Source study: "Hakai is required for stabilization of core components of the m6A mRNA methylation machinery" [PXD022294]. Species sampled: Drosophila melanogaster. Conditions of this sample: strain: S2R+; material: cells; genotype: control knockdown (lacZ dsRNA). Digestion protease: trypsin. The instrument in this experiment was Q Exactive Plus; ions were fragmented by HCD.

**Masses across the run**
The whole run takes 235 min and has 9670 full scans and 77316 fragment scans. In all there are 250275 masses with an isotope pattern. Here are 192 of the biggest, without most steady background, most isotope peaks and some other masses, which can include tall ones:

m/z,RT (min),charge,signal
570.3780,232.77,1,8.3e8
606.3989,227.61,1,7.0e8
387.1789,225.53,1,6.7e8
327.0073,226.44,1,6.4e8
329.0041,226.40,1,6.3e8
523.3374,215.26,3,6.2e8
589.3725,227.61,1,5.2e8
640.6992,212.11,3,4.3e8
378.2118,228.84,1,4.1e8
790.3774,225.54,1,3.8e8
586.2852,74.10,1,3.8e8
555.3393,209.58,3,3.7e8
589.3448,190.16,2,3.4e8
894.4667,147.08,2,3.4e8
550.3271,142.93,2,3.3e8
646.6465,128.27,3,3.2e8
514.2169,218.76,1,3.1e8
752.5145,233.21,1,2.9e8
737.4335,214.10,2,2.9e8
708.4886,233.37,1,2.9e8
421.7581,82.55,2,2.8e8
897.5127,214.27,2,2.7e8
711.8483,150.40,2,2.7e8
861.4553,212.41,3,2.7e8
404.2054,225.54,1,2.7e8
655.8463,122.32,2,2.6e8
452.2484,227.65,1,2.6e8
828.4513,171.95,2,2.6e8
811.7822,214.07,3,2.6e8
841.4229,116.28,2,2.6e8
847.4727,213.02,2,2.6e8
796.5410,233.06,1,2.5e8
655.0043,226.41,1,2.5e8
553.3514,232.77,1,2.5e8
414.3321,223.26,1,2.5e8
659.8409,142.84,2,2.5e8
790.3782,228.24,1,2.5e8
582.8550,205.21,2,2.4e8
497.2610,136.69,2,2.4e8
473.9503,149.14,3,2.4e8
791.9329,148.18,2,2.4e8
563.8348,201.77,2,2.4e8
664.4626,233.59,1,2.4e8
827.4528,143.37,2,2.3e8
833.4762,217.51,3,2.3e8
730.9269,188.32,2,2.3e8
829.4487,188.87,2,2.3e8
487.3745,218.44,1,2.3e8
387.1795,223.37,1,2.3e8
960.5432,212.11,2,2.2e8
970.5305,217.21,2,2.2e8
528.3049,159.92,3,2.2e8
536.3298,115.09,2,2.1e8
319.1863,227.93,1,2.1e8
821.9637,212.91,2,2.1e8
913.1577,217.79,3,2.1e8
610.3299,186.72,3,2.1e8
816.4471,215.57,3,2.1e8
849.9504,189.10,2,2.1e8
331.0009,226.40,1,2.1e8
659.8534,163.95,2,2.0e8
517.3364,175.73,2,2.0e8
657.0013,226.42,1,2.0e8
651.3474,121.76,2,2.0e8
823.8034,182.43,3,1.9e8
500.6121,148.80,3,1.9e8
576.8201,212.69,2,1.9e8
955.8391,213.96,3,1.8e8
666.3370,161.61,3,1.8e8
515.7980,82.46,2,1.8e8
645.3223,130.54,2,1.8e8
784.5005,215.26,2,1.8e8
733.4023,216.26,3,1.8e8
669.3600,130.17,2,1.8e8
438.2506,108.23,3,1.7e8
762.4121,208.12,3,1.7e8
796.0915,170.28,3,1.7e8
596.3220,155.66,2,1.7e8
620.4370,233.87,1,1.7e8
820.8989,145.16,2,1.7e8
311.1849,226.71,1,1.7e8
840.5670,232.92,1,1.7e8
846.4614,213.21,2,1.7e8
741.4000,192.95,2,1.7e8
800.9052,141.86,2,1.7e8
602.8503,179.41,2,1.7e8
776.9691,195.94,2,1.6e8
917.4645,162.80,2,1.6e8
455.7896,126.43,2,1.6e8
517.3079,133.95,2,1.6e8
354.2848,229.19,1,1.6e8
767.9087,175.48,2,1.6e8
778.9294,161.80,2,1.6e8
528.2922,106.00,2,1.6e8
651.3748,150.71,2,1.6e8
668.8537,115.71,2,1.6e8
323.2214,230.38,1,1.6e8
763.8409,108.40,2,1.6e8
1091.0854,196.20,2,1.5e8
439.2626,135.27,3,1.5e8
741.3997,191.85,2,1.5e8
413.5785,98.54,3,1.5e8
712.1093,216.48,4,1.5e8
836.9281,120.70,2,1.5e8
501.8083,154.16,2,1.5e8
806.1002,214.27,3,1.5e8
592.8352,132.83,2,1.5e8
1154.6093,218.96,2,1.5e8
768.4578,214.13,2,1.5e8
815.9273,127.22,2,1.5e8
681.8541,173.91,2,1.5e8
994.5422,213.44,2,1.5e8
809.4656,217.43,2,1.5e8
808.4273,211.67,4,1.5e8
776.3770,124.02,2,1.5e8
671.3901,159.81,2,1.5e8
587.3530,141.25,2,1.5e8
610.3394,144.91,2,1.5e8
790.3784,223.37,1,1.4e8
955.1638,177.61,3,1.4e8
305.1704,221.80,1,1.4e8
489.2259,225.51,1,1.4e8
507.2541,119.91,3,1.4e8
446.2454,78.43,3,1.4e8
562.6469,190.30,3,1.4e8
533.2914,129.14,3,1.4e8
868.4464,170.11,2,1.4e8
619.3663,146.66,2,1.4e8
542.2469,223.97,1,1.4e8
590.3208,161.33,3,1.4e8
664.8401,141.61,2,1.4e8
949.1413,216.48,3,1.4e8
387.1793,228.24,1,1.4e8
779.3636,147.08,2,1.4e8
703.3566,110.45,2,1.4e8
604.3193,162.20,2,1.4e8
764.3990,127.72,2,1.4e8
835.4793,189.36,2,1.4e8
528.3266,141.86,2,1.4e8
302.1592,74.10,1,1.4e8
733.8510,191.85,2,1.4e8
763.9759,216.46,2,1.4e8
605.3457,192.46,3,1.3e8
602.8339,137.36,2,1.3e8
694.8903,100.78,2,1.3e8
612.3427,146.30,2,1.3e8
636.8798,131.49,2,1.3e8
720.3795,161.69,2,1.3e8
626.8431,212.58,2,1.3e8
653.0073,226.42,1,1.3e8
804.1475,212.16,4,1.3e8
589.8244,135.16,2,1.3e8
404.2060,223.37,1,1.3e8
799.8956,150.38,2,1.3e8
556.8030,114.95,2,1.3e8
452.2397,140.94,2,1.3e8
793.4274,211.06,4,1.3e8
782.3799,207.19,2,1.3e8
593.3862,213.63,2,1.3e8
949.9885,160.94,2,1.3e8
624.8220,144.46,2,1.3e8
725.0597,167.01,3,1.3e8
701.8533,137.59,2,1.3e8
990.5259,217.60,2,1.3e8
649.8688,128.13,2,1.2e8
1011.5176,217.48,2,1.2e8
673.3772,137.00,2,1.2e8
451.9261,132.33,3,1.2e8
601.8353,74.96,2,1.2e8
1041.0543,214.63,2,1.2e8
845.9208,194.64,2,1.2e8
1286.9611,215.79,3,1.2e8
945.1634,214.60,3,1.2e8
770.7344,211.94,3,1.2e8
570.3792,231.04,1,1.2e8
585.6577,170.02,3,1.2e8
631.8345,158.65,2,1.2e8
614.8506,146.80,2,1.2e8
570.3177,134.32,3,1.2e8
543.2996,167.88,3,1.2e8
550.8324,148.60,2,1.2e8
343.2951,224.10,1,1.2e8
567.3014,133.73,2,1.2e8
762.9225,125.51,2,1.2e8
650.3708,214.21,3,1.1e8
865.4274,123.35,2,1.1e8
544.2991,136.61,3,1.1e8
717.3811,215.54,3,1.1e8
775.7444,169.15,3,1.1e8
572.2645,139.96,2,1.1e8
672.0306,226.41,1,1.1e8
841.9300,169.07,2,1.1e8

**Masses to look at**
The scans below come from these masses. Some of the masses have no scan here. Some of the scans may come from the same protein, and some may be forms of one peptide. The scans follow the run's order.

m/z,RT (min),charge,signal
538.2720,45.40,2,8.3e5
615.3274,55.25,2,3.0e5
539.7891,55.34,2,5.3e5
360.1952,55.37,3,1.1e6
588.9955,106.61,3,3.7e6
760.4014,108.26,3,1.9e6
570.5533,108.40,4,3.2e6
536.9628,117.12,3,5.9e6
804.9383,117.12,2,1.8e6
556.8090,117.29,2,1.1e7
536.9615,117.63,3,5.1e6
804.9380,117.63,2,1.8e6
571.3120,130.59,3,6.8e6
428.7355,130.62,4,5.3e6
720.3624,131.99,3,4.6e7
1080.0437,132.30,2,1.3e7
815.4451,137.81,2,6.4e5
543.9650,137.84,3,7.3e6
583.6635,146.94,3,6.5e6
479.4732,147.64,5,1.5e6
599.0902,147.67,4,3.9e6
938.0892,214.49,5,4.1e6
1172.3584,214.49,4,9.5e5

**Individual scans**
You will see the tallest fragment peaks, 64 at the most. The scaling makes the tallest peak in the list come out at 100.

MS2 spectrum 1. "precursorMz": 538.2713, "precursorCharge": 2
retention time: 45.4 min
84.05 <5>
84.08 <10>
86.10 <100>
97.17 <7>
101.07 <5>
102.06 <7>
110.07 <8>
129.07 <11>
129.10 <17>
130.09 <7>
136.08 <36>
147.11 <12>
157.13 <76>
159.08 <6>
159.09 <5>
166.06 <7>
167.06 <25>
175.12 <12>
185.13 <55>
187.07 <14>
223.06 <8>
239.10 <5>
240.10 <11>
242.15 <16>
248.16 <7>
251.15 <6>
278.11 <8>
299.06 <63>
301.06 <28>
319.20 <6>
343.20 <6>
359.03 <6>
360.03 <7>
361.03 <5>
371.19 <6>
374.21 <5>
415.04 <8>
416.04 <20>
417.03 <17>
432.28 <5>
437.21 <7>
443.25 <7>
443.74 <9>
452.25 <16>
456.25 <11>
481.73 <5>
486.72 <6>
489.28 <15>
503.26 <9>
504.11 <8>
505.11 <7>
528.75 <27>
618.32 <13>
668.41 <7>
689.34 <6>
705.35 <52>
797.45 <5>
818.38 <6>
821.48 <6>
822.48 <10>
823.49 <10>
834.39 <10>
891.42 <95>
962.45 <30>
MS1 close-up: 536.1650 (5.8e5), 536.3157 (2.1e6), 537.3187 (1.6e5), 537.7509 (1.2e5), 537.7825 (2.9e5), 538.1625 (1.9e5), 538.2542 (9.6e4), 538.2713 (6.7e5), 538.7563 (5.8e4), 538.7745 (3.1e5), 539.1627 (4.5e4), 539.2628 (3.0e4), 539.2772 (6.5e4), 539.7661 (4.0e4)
Leading candidate: LAGESESNLR
Confidence: confident
Other candidates: none
From: Transitional endoplasmic reticulum ATPase TER94 (TER94, Q7KN62)
Matched peaks: 84.05: E-H2O immonium, 86.10: L/I immonium, 101.07: int. AG-CO, 102.06: E immonium, 129.07: int. AG, 157.13: a2, 159.08: int. GE-CO, 175.12: y1, 185.13: b2, 187.07: int. GE, 242.15: b3, 343.20: a4, 371.19: b4, 437.21: y8-H2O++, 481.73: y9++, 489.28: y4, 618.32: y5, 705.35: y6, 834.39: y7, 891.42: y8, 962.45: y9
Probable co-eluting peptide: YNEHVLATK (2+), giving 147.11: y1, 248.16: y2, 278.11: b2, 319.20: y3, 432.28: y4, 668.41: y6, 797.45: y7

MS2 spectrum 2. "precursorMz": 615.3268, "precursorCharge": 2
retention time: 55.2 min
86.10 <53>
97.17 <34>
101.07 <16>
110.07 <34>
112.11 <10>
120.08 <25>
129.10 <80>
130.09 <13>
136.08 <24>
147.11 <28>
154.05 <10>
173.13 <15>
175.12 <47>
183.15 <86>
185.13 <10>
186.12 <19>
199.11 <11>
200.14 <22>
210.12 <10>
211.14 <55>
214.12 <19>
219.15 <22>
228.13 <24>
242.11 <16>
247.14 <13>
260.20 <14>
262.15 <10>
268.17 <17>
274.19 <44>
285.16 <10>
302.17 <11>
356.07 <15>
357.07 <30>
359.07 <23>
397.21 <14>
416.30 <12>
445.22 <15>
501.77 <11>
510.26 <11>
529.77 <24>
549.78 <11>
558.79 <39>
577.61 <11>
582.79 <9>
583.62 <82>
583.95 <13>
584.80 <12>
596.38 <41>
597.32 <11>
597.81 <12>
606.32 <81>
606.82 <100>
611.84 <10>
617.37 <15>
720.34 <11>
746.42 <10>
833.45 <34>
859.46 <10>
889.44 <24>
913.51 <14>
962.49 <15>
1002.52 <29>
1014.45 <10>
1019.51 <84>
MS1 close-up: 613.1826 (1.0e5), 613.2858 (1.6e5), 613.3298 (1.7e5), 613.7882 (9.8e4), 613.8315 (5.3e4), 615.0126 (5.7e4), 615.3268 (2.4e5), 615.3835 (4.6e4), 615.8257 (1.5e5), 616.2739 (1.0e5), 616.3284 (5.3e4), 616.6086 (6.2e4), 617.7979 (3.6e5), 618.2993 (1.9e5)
Leading candidate: unknown

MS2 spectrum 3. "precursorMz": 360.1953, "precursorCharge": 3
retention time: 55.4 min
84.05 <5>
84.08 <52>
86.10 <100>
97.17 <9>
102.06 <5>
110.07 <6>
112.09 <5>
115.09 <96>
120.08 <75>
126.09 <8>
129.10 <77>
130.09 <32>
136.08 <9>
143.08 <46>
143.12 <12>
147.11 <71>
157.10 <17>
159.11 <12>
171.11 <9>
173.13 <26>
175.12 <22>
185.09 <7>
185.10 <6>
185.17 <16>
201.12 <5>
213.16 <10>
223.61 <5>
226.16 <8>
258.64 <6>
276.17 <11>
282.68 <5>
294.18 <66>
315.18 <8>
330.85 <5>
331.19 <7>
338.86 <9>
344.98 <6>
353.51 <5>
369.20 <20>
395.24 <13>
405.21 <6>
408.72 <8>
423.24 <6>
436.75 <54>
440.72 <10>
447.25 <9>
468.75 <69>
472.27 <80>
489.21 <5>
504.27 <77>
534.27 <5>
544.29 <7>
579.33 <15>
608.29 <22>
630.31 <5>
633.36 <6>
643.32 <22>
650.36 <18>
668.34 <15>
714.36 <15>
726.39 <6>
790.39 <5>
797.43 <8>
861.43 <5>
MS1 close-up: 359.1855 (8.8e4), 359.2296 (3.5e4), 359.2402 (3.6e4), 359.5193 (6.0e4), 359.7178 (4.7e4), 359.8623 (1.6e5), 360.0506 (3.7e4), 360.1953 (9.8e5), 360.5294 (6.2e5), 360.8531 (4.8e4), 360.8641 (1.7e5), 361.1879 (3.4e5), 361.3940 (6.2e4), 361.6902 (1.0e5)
Leading candidate: AAM(ox)RPIEFK
Confidence: confident
Other candidates: none
From: Transitional endoplasmic reticulum ATPase TER94 (TER94, Q7KN62)
Matched peaks: 84.05: E-H2O immonium, 84.08: K-NH3 immonium, 86.10: L/I immonium, 102.06: E immonium, 112.09: R-NH3 immonium, 115.09: a2, 120.08: F immonium, 129.10: y1-H2O, 130.09: y1-NH3, 143.08: b2, 147.11: y1, 223.61: b4++, 276.17: y2-H2O, 294.18: y2, 338.86: precursor-CH4SO+++, 395.24: y6++, 405.21: y3-H2O, 436.75: y7-CH4SO++, 468.75: y7++, 472.27: y8-CH4SO++, 504.27: y8++, 633.36: y5

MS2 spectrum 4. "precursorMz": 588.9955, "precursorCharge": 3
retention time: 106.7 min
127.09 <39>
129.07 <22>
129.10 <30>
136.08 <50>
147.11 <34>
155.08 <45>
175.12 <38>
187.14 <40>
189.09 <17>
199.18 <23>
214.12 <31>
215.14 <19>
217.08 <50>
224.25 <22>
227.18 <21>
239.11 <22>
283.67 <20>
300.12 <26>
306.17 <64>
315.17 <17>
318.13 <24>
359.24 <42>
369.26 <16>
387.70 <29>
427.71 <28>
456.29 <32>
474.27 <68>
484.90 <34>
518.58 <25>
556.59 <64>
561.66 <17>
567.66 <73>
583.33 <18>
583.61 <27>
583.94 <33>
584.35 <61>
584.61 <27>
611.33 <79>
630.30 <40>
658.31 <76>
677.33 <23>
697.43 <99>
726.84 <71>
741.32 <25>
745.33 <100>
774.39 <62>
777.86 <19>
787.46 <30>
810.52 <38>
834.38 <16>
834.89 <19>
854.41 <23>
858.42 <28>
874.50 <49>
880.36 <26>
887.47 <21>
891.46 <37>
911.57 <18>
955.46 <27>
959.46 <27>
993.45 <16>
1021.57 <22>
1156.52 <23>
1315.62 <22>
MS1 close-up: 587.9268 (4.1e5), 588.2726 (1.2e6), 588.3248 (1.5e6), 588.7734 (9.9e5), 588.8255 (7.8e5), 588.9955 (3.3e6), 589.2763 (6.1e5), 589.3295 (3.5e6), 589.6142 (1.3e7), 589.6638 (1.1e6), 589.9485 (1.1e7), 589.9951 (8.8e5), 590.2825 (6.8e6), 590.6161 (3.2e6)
Leading candidate: RIVSQLLTLM(ox)DGM(ox)KK
Confidence: confident
Other candidates: none
From: Transitional endoplasmic reticulum ATPase TER94 (TER94, Q7KN62)
Matched peaks: 127.09: b2-NH3++, 129.10: y1-H2O, 147.11: y1, 283.67: b5-H2O++, 369.26: b3, 427.71: y7++, 456.29: b4, 567.66: precursor-CH4SO+++, 584.35: b5, 677.33: y6-CH4SO, 697.43: b6, 741.32: y6, 810.52: b7, 854.41: y7, 891.46: y8-CH4SO, 911.57: b8, 955.46: y8
Probable co-eluting peptide: VNTHC(nem)EALYHDIAR (3+), giving 175.12: y1, 214.12: b2, 315.17: b3, 359.24: y3, 474.27: y4, 611.33: y5, 774.39: y6, 880.36: b7, 887.47: y7, 993.45: b8, 1156.52: b9, 1315.62: y10

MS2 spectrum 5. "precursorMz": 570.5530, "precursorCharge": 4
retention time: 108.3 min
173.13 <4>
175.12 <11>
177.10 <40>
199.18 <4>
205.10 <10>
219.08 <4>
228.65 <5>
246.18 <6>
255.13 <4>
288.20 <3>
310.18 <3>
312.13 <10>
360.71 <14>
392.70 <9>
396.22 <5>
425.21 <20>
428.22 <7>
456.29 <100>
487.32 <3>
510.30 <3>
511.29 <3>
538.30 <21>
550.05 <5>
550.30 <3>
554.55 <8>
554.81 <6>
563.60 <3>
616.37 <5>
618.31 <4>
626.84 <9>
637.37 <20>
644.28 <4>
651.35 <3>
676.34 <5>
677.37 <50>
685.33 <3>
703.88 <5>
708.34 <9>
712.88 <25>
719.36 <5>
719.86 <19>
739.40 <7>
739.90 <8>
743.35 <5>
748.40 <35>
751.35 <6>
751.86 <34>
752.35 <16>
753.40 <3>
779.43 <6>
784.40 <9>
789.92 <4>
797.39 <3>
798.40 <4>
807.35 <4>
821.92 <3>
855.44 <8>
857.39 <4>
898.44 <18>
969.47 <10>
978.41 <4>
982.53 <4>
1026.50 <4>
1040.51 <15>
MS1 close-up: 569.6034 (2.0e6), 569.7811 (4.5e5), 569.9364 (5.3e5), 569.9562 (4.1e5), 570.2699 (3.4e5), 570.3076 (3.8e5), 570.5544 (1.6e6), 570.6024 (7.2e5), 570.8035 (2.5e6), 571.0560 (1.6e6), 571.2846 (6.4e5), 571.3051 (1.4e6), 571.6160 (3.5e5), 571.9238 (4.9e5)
Leading candidate: SSHLIVM(ox)AATNRPNSIDPALR
Confidence: confident
Other candidates: none
From: Transitional endoplasmic reticulum ATPase TER94 (TER94, Q7KN62)
Matched peaks: 175.12: y1, 219.08: int. M(ox)A, 228.65: y4++, 288.20: y2, 312.13: b3, 392.70: b7++, 425.21: b4, 428.22: b8++, 456.29: y4, 510.30: a5, 538.30: b5, 554.55: precursor-CH4SO++++, 554.81: precursor-CH4SO++++ M+1, 626.84: y11++, 637.37: b6, 677.37: y12++, 703.88: y13-H2O++, 712.88: y13++, 739.40: y14-H2O++, 739.90: y14-H2O++ M+1, 748.40: y14++, 784.40: b7, 789.92: y15-CH4SO++, 798.40: b15++, 821.92: y15++, 855.44: b8, 982.53: y9

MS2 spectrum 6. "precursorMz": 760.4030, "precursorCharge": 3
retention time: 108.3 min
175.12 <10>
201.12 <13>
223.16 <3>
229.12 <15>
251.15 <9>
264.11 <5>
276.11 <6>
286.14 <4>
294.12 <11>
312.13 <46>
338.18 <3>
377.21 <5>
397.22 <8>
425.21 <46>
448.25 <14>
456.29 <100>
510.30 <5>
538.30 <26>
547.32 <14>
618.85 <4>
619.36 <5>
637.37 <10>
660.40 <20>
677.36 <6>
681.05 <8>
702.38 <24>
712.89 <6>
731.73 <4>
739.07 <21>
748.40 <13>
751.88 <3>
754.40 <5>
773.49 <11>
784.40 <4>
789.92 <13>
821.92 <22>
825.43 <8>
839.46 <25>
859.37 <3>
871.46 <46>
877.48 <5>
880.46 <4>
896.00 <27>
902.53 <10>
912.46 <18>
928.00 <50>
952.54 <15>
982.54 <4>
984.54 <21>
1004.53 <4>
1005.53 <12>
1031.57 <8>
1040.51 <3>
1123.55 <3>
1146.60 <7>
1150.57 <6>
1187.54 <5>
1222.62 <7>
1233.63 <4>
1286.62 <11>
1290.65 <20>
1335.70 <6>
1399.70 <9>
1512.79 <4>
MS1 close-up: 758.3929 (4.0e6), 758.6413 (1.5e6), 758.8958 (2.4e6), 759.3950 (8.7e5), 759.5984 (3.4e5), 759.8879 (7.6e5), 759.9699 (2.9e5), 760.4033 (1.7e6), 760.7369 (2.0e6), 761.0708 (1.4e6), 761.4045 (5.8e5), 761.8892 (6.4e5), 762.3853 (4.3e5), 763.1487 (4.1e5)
Same neutral mass as scan 5, in a different charge state and at about the same time. The peaks in common include scan 5's b7, y1, y4, y9, y12++, y13++, y14++ and y15++.
Leading candidate: SSHLIVM(ox)AATNRPNSIDPALR
Confidence: confident
Other candidates: none
From: Transitional endoplasmic reticulum ATPase TER94 (TER94, Q7KN62)
Matched peaks: 175.12: y1, 201.12: int. SI, 223.16: int. HL-CO, 251.15: int. HL, 294.12: b3-H2O, 312.13: b3, 338.18: int. SHL, 377.21: y7-H2O++, 397.22: a4, 425.21: b4, 456.29: y4, 510.30: a5, 538.30: b5, 619.36: b6-H2O, 637.37: b6, 677.36: y12++, 702.38: y19+++, 712.89: y13++, 739.07: precursor-CH4SO+++, 748.40: y14++, 754.40: precursor-H2O+++, 784.40: b7, 789.92: y15-CH4SO++, 821.92: y15++, 839.46: y16-CH4SO++, 871.46: y16++, 896.00: y17-CH4SO++, 912.46: b17++, 928.00: y17++, 952.54: y18-CH4SO++, 982.54: y9, 984.54: y18++, 1123.55: b11-H2O, 1335.70: y12-H2O
Probable co-eluting peptide: VEGSDEEIIVATTR (2+), giving 229.12: b2, 286.14: b3, 448.25: y4, 547.32: y5, 660.40: y6, 773.49: y7, 859.37: b8, 902.53: y8, 1031.57: y9, 1146.60: y10, 1233.63: y11, 1290.65: y12

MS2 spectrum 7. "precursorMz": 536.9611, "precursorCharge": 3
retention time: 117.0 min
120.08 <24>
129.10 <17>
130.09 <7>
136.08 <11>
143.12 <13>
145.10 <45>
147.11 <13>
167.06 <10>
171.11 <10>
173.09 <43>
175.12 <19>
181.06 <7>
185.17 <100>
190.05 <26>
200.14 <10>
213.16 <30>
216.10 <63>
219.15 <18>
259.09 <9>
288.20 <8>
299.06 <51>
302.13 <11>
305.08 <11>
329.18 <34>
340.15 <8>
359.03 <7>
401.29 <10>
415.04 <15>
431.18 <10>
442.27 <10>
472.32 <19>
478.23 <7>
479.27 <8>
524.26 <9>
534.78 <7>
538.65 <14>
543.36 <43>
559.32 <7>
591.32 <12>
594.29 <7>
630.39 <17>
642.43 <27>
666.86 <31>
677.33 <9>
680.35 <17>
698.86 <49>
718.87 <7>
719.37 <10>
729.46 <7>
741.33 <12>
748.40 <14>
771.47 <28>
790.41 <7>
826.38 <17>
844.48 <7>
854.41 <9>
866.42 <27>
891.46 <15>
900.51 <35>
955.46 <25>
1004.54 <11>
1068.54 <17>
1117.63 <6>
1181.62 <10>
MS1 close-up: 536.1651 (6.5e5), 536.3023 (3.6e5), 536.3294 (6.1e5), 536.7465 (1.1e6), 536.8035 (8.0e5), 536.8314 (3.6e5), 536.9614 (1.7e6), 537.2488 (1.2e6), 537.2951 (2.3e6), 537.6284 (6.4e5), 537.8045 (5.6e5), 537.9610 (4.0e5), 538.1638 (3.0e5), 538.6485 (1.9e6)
Relative to scan 4, the neutral mass is about 156.10 Da lighter. The peaks in common include scan 4's y1, y6, y7 and y8. Shifted by that mass: that scan's b3 to 213.16 (b2 here).
Leading candidate: IVSQLLTLM(ox)DGM(ox)KK
Confidence: confident
Other candidates: none
From: Transitional endoplasmic reticulum ATPase TER94 (TER94, Q7KN62)
Matched peaks: 129.10: y1-H2O, 130.09: y1-NH3, 147.11: y1, 185.17: a2, 213.16: b2, 329.18: int. SQL, 442.27: int. SQLL, 478.23: y8++, 479.27: y4, 534.78: y9++, 559.32: y10-CH4SO++, 591.32: y10++, 594.29: y5, 666.86: y12-CH4SO++, 677.33: y6-CH4SO, 698.86: y12++, 741.33: y6, 748.40: y13++, 790.41: y7-CH4SO, 854.41: y7, 891.46: y8-CH4SO, 955.46: y8, 1004.54: y9-CH4SO, 1068.54: y9, 1117.63: y10-CH4SO, 1181.62: y10
Probable co-eluting peptide: TAEEVAALIR (2+), giving 173.09: b2, 175.12: y1, 288.20: y2, 302.13: b3, 401.29: y3, 431.18: b4, 472.32: y4, 543.36: y5, 642.43: y6, 771.47: y7, 900.51: y8

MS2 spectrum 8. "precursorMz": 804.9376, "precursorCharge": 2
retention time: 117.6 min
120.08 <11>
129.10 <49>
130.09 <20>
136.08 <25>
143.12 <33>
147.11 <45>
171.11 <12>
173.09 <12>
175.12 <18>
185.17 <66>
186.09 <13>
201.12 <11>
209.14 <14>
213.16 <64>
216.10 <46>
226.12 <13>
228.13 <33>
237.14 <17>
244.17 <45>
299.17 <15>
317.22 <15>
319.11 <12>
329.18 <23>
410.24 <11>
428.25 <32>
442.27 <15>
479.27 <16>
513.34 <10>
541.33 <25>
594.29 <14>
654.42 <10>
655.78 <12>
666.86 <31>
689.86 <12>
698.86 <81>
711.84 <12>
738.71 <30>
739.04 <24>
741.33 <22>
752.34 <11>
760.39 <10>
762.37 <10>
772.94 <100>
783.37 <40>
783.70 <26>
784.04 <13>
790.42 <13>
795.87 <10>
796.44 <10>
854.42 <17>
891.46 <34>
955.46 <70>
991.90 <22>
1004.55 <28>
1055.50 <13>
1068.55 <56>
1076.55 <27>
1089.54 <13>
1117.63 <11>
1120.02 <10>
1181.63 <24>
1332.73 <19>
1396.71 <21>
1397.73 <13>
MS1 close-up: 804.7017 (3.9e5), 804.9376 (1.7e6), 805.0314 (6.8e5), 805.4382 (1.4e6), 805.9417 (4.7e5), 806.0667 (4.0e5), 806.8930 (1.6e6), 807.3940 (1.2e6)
The same neutral mass as scan 7, at another charge. Shared peaks include that scan's y4, y5, y6, y7, y8, y9, y10 and y12++.
Leading candidate: IVSQLLTLM(ox)DGM(ox)KK
Confidence: confident
Other candidates: none
From: Transitional endoplasmic reticulum ATPase TER94 (TER94, Q7KN62)
Matched peaks: 129.10: y1-H2O, 130.09: y1-NH3, 147.11: y1, 185.17: a2, 213.16: b2, 329.18: int. SQL, 410.24: b4-H2O, 428.25: b4, 442.27: int. SQLL, 479.27: y4, 513.34: a5, 541.33: b5, 594.29: y5, 654.42: b6, 666.86: y12-CH4SO++, 689.86: y12-H2O++, 698.86: y12++, 741.33: y6, 772.94: precursor-CH4SO++, 790.42: y7-CH4SO, 854.42: y7, 891.46: y8-CH4SO, 955.46: y8, 1004.55: y9-CH4SO, 1068.55: y9, 1117.63: y10-CH4SO, 1181.63: y10, 1332.73: y12-CH4SO, 1396.71: y12

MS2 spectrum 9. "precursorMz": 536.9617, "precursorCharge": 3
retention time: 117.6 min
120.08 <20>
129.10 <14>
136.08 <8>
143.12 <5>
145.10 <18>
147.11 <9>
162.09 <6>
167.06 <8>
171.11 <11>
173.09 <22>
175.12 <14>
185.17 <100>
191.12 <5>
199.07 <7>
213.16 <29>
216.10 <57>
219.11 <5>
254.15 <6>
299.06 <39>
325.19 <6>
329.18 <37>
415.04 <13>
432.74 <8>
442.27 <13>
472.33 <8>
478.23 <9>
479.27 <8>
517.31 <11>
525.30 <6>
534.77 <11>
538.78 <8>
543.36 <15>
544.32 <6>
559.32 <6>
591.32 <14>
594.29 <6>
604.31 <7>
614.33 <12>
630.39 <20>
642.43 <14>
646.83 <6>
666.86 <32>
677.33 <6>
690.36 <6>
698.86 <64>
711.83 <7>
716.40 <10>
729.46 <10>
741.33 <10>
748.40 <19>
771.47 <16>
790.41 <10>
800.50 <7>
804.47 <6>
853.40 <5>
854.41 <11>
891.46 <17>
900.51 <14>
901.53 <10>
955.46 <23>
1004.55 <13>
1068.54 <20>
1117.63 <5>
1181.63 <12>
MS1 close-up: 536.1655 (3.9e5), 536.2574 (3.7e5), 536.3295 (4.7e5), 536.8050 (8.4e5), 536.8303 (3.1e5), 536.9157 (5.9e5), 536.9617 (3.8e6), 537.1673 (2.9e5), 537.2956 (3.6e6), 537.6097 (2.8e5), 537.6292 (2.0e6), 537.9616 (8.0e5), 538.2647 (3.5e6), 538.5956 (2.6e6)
Same precursor as scan 7. The peaks in common include that scan's y8, y8++, y9, y9++, y10, y10++, y12++ and y13++.
Leading candidate: IVSQLLTLM(ox)DGM(ox)KK
Confidence: confident
Other candidates: none
From: Transitional endoplasmic reticulum ATPase TER94 (TER94, Q7KN62)
Matched peaks: 129.10: y1-H2O, 147.11: y1, 185.17: a2, 213.16: b2, 329.18: int. SQL, 442.27: int. SQLL, 478.23: y8++, 479.27: y4, 534.77: y9++, 559.32: y10-CH4SO++, 591.32: y10++, 594.29: y5, 646.83: y11-NH3++, 666.86: y12-CH4SO++, 677.33: y6-CH4SO, 690.36: y12-NH3++, 698.86: y12++, 716.40: y13-CH4SO++, 741.33: y6, 748.40: y13++, 790.41: y7-CH4SO, 854.41: y7, 891.46: y8-CH4SO, 955.46: y8, 1004.55: y9-CH4SO, 1068.54: y9, 1117.63: y10-CH4SO, 1181.63: y10
Probable co-eluting peptide: TAEEVAALIR (2+), giving 173.09: b2, 175.12: y1, 472.33: y4, 543.36: y5, 642.43: y6, 771.47: y7, 900.51: y8

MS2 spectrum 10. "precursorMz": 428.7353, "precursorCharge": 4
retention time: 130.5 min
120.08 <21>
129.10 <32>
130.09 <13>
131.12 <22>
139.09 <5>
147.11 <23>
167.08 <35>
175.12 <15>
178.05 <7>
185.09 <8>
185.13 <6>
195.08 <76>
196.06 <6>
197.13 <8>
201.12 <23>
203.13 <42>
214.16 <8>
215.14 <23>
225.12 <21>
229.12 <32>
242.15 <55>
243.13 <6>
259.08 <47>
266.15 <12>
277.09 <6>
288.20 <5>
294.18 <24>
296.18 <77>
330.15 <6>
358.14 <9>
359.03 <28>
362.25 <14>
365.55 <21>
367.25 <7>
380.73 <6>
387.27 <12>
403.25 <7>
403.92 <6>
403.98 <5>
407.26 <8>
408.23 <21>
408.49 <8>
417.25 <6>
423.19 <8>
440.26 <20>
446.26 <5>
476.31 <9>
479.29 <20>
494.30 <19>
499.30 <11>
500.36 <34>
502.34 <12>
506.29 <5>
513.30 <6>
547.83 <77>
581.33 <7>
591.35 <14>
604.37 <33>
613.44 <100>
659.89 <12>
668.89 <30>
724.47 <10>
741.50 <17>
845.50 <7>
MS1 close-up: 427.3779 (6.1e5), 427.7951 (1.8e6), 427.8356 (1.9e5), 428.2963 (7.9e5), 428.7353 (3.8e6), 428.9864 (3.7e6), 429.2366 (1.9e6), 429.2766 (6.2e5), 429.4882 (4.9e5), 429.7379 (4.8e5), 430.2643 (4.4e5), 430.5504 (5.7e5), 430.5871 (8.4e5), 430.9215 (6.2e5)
Leading candidate: EM(ox)VELPLRHPSLFK
Confidence: confident
Other candidates: none
From: Transitional endoplasmic reticulum ATPase TER94 (TER94, Q7KN62)
Matched peaks: 120.08: F immonium, 129.10: y1-H2O, 130.09: y1-NH3, 147.11: y1, 259.08: b2-H2O, 277.09: b2, 294.18: y2, 296.18: y5++, 358.14: b3-H2O, 365.55: y9+++, 367.25: int. PLR, 403.25: y10+++, 407.26: y3, 446.26: y11+++, 479.29: y12+++, 494.30: y4, 499.30: y8++, 547.83: y9++, 591.35: y5, 604.37: y10++, 659.89: y11-H2O++, 668.89: y11++

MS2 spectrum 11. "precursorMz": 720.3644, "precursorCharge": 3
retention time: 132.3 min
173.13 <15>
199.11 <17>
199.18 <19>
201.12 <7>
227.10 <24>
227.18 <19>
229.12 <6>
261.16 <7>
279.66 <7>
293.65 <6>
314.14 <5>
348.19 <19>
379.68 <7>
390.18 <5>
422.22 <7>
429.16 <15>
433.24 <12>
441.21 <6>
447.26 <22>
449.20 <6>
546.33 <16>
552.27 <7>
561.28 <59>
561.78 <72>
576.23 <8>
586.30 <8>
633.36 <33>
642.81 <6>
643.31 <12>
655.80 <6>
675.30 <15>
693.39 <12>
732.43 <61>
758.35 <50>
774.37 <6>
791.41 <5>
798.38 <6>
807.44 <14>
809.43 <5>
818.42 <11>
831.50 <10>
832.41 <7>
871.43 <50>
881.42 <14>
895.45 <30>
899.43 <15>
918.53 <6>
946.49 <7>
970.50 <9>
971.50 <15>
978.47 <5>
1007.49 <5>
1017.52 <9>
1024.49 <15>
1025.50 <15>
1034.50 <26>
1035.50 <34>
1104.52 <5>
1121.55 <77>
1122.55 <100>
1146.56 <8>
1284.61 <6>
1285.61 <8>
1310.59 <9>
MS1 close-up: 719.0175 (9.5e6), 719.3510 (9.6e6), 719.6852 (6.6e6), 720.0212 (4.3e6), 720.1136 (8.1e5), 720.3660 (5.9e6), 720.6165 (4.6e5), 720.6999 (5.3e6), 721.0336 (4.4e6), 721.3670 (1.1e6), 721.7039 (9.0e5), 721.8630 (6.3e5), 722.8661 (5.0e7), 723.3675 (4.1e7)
Leading candidate: LIVEEAQNDDNSVVSLSQAK
Confidence: fairly confident
Other candidates: none
From: Transitional endoplasmic reticulum ATPase TER94 (TER94, Q7KN62)
Matched peaks: 199.18: a2, 201.12: y2-NH3, 227.18: b2, 433.24: y4, 546.33: y5, 633.36: y6, 732.43: y7, 831.50: y8, 918.53: y9, 1310.59: b12-H2O
Probable co-eluting peptide: M(ox)IHITGETIEAQDDQSLLK (3+), giving 798.38: b7, 818.42: y7, 899.43: b8, 946.49: y8, 1017.52: y9, 1146.56: y10

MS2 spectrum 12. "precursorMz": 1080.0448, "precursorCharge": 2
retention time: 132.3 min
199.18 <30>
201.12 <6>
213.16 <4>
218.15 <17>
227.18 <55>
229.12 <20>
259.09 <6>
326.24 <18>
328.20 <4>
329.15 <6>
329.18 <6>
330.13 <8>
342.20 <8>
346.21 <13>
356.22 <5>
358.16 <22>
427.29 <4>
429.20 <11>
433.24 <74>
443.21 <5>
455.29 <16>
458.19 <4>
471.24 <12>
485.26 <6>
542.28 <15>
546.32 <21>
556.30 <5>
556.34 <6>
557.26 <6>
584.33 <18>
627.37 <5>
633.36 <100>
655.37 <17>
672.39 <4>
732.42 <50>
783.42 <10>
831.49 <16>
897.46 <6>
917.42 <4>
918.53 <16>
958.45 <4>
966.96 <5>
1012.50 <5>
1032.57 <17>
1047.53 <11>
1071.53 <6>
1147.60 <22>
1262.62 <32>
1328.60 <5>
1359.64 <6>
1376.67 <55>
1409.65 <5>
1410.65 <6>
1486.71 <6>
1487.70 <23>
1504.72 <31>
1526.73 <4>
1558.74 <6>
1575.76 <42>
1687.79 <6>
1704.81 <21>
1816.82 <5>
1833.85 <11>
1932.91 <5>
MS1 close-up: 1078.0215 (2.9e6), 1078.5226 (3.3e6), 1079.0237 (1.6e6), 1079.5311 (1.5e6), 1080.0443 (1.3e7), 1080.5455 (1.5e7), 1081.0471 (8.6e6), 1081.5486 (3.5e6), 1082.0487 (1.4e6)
Same neutral mass as scan 11, at another charge and at about the same time. The peaks in common include scan 11's b2, y4, y5, y6, y7, y8 and y9.
Leading candidate: LIVEEAQNDDNSVVSLSQAK
Confidence: confident
Other candidates: none
From: Transitional endoplasmic reticulum ATPase TER94 (TER94, Q7KN62)
Matched peaks: 199.18: a2, 201.12: y2-NH3, 213.16: int. IV, 218.15: y2, 227.18: b2, 229.12: int. VE, 259.09: int. EE, 326.24: b3, 328.20: y3-H2O, 329.15: int. EAQ, 329.18: y3-NH3, 330.13: int. EEA, 342.20: int. IVE, 346.21: y3, 358.16: int. VEE, 427.29: a4, 429.20: int. VEEA, 433.24: y4, 455.29: b4, 458.19: int. EEAQ, 471.24: int. IVEE, 546.32: y5, 556.34: a5, 584.33: b5, 627.37: a6, 633.36: y6, 655.37: b6, 732.42: y7, 783.42: b7, 831.49: y8, 897.46: b8, 917.42: y17++, 918.53: y9, 958.45: y18-NH3++, 966.96: y18++, 1012.50: b9, 1032.57: y10, 1071.53: precursor-NH3++, 1147.60: y11, 1262.62: y12, 1328.60: b12, 1359.64: y13-NH3, 1376.67: y13, 1409.65: b13-H2O, 1410.65: b13-H2O M+1, 1486.71: y14-H2O, 1487.70: y14-NH3, 1504.72: y14, 1526.73: b14, 1558.74: y15-NH3, 1575.76: y15, 1704.81: y16, 1816.82: y17-NH3, 1833.85: y17, 1932.91: y18

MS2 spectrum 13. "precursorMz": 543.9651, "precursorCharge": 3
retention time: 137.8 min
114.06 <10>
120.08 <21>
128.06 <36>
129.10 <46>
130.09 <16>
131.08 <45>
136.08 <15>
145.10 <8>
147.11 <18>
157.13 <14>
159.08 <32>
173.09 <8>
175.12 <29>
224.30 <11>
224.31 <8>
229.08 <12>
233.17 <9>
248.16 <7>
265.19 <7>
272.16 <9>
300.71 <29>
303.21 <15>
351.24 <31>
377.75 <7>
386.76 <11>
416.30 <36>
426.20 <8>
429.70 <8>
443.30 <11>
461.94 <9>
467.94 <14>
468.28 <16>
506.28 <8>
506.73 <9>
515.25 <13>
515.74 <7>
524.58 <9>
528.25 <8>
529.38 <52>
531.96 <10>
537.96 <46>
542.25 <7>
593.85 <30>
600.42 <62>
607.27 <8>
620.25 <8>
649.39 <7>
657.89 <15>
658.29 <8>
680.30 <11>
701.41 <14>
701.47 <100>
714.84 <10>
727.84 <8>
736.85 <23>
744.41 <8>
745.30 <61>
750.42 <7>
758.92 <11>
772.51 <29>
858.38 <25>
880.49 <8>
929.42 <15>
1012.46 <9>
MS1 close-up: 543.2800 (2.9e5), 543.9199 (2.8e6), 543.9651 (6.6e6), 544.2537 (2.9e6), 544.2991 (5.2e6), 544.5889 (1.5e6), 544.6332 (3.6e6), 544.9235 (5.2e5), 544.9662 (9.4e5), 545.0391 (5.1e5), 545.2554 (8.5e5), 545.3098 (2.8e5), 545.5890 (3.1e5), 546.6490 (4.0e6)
Leading candidate: (ac)-ADSKGEDLATAILKR
Confidence: confident
Other candidates: none
From: Transitional endoplasmic reticulum ATPase TER94 (TER94, Q7KN62)
Matched peaks: 114.06: b1, 145.10: int. AT-CO, 173.09: int. AT, 175.12: y1, 229.08: b2, 265.19: y4++, 300.71: y5++, 303.21: y2, 351.24: y6++, 377.75: y7-H2O++, 386.76: y7++, 416.30: y3, 426.20: b4-H2O, 429.70: b8++, 443.30: y8++, 467.94: y13+++, 468.28: y13+++ M+1, 506.28: y14+++, 506.73: b10-H2O++, 515.74: b10++, 529.38: y4, 537.96: precursor-H2O+++, 542.25: b11-H2O++, 593.85: y11++, 600.42: y5, 657.89: y12++, 701.41: y13++, 701.47: y6, 745.30: b7, 758.92: y14++, 772.51: y7, 858.38: b8, 929.42: b9, 1012.46: b10-H2O

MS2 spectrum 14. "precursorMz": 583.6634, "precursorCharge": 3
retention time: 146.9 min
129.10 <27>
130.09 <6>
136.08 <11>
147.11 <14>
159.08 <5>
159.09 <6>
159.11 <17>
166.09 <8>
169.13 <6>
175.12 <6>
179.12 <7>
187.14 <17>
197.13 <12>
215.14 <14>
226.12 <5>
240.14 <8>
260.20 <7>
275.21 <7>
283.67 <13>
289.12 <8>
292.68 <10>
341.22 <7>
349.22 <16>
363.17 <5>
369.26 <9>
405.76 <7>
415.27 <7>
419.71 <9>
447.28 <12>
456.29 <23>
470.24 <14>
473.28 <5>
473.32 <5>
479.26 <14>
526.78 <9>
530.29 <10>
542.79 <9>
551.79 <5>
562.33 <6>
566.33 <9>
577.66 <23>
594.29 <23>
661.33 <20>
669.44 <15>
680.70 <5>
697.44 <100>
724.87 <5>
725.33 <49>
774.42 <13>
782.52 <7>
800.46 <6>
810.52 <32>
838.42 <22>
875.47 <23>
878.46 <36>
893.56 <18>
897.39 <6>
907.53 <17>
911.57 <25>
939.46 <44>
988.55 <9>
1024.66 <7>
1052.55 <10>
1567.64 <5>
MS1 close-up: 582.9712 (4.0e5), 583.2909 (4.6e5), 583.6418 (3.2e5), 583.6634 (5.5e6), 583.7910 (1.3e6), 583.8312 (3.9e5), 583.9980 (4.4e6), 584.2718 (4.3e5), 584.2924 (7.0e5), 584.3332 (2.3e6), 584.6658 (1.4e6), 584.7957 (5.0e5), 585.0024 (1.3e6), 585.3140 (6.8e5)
Against scan 4, the neutral mass is about 16.00 Da lighter. Shared peaks include that scan's b3, b4, b6, b7, b8 and y1. Shifted by that mass, divided by the ion's charge: that scan's y6 to 725.33, y7 to 838.42, y7++ to 419.71, y8 to 939.46.
Leading candidate: RIVSQLLTLMDGM(ox)KK
Confidence: confident
Other candidates: none
From: Transitional endoplasmic reticulum ATPase TER94 (TER94, Q7KN62)
Matched peaks: 129.10: y1-H2O, 130.09: y1-NH3, 147.11: y1, 187.14: int. LT-CO, 197.13: int. LT-H2O, 215.14: int. LT, 240.14: y4++, 275.21: y2, 283.67: b5-H2O++, 292.68: b5++, 349.22: b6++, 363.17: y6++, 369.26: b3, 405.76: b7++, 415.27: y4-CH4SO, 419.71: y7++, 447.28: b8-H2O++, 456.29: b4, 470.24: y8++, 479.26: y4, 526.78: y9++, 530.29: y5-CH4SO, 562.33: precursor-CH4SO+++, 577.66: precursor-H2O+++, 594.29: y5, 661.33: y6-CH4SO, 669.44: a6, 697.44: b6, 725.33: y6, 774.42: y7-CH4SO, 782.52: a7, 810.52: b7, 838.42: y7, 875.47: y8-CH4SO, 893.56: b8-H2O, 911.57: b8, 939.46: y8, 988.55: y9-CH4SO, 1024.66: b9, 1052.55: y9

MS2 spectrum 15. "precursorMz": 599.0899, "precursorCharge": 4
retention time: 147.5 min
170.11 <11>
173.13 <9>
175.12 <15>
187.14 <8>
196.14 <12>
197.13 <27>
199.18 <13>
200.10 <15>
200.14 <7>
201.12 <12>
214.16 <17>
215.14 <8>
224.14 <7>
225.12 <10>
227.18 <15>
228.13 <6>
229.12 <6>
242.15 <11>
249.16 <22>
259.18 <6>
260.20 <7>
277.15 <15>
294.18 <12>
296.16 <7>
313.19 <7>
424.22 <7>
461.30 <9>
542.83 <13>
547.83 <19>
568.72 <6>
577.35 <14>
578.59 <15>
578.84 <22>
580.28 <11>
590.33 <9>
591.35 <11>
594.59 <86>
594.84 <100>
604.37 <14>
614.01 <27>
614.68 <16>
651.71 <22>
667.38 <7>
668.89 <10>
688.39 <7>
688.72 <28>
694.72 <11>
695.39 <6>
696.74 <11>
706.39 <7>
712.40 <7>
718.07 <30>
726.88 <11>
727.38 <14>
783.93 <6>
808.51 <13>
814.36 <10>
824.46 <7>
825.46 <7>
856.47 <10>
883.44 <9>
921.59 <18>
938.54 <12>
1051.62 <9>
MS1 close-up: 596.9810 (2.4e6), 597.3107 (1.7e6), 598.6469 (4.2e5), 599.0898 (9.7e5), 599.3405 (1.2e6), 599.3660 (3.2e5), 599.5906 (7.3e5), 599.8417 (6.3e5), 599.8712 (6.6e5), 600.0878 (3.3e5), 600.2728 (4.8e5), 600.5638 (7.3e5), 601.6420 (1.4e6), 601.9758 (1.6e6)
Against scan 10, this peptide measures about 681.42 Da heavier. The peaks in common include that scan's y2, y5, y9++, y10++ and y11++.
Leading candidate: QLAQIKEM(ox)VELPLRHPSLFK
Confidence: confident
Other candidates: none
From: Transitional endoplasmic reticulum ATPase TER94 (TER94, Q7KN62)
Matched peaks: 173.13: int. SL-CO, 200.10: int. AQ, 201.12: int. SL, 214.16: a2, 224.14: b2-H2O, 225.12: b2-NH3, 229.12: int. VE, 242.15: b2, 277.15: y2-NH3, 294.18: y2, 296.16: b3-NH3, 313.19: b3, 424.22: b4-NH3, 547.83: y9++, 591.35: y5, 594.59: precursor-H2O++++, 594.84: precursor-NH3++++, 604.37: y10++, 614.01: y15+++, 651.71: y16+++, 668.89: y11++, 688.39: int. PLRHPS, 718.07: y18+++, 824.46: b14-H2O++, 856.47: y14++

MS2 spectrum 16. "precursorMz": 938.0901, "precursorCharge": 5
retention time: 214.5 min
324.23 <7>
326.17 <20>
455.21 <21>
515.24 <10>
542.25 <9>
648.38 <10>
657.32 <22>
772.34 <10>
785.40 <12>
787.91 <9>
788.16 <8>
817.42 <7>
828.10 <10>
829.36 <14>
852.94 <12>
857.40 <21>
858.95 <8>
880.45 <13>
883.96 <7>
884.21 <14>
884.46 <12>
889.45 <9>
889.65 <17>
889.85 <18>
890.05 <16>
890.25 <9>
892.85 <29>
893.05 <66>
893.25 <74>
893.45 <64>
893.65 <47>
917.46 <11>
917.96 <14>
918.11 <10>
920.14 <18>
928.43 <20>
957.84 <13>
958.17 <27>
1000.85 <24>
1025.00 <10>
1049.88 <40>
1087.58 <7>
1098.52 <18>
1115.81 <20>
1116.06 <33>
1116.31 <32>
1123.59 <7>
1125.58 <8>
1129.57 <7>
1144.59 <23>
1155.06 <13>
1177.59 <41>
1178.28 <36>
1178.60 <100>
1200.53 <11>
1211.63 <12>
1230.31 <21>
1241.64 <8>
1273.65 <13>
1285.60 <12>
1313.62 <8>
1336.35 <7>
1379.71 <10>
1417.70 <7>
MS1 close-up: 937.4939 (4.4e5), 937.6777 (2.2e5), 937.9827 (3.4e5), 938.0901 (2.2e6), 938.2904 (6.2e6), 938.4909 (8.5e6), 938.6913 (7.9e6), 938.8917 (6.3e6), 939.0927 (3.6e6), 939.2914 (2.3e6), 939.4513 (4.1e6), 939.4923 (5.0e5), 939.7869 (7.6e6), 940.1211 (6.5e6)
Leading candidate: ILPIDESTEGVTGNLFEIYLKPYFLEAYRPIHM(ox)GDNFIVR
Confidence: fairly confident
Other candidates: none
From: Transitional endoplasmic reticulum ATPase TER94 (TER94, Q7KN62)
Matched peaks: 324.23: b3, 326.17: int. PID, 455.21: int. PIDE, 542.25: int. PIDES, 648.38: y5, 785.40: y19+++, 817.42: y13++, 828.10: y20+++, 852.94: y14++, 892.85: y38^5, 893.05: y38^5 M+1, 893.25: y38^5 M+2, 893.45: y38^5 M+3, 917.46: y15++, 917.96: y15++ M+1, 920.14: y22+++, 957.84: y23+++, 958.17: y23+++ M+1, 1000.85: y24+++, 1049.88: y25+++, 1087.58: y26+++, 1125.58: y27+++, 1144.59: y28+++, 1177.59: y19++, 1178.28: y29+++, 1178.60: y29+++ M+1, 1230.31: y31+++, 1241.64: y20++, 1379.71: y22++

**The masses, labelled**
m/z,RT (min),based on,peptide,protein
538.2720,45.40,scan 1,LAGESESNLR,TER94
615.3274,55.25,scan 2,unassigned,-
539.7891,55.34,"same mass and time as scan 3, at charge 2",AAM(ox)RPIEFK,TER94
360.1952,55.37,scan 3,AAM(ox)RPIEFK,TER94
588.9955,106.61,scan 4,RIVSQLLTLM(ox)DGM(ox)KK,TER94
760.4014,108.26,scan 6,SSHLIVM(ox)AATNRPNSIDPALR,TER94
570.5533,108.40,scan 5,SSHLIVM(ox)AATNRPNSIDPALR,TER94
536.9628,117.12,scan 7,IVSQLLTLM(ox)DGM(ox)KK,TER94
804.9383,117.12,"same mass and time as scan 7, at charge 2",IVSQLLTLM(ox)DGM(ox)KK,TER94
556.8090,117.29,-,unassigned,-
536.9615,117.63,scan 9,IVSQLLTLM(ox)DGM(ox)KK,TER94
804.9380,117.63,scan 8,IVSQLLTLM(ox)DGM(ox)KK,TER94
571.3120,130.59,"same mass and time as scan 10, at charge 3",EM(ox)VELPLRHPSLFK,TER94
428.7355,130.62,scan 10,EM(ox)VELPLRHPSLFK,TER94
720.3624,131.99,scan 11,LIVEEAQNDDNSVVSLSQAK,TER94
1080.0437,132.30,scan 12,LIVEEAQNDDNSVVSLSQAK,TER94
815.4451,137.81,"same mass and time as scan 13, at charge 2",(ac)-ADSKGEDLATAILKR,TER94
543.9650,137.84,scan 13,(ac)-ADSKGEDLATAILKR,TER94
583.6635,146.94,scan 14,RIVSQLLTLMDGM(ox)KK,TER94
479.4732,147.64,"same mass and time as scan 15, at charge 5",QLAQIKEM(ox)VELPLRHPSLFK,TER94
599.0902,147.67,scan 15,QLAQIKEM(ox)VELPLRHPSLFK,TER94
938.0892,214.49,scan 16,ILPIDESTEGVTGNLFEIYLKPYFLEAYRPIHM(ox)GDNFIVR,TER94
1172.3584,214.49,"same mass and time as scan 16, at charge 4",ILPIDESTEGVTGNLFEIYLKPYFLEAYRPIHM(ox)GDNFIVR,TER94

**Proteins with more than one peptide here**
- Scans 1, 3, 4, 5, 6, 7, 8, 9, 10, 11, 12, 13, 14, 15 and 16: 10 peptides of Transitional endoplasmic reticulum ATPase TER94 (TER94, Q7KN62). These scans cover residues 2-16, 23-42, 113-161, 209-228, 275-284 and 320-355 of its 801 residues.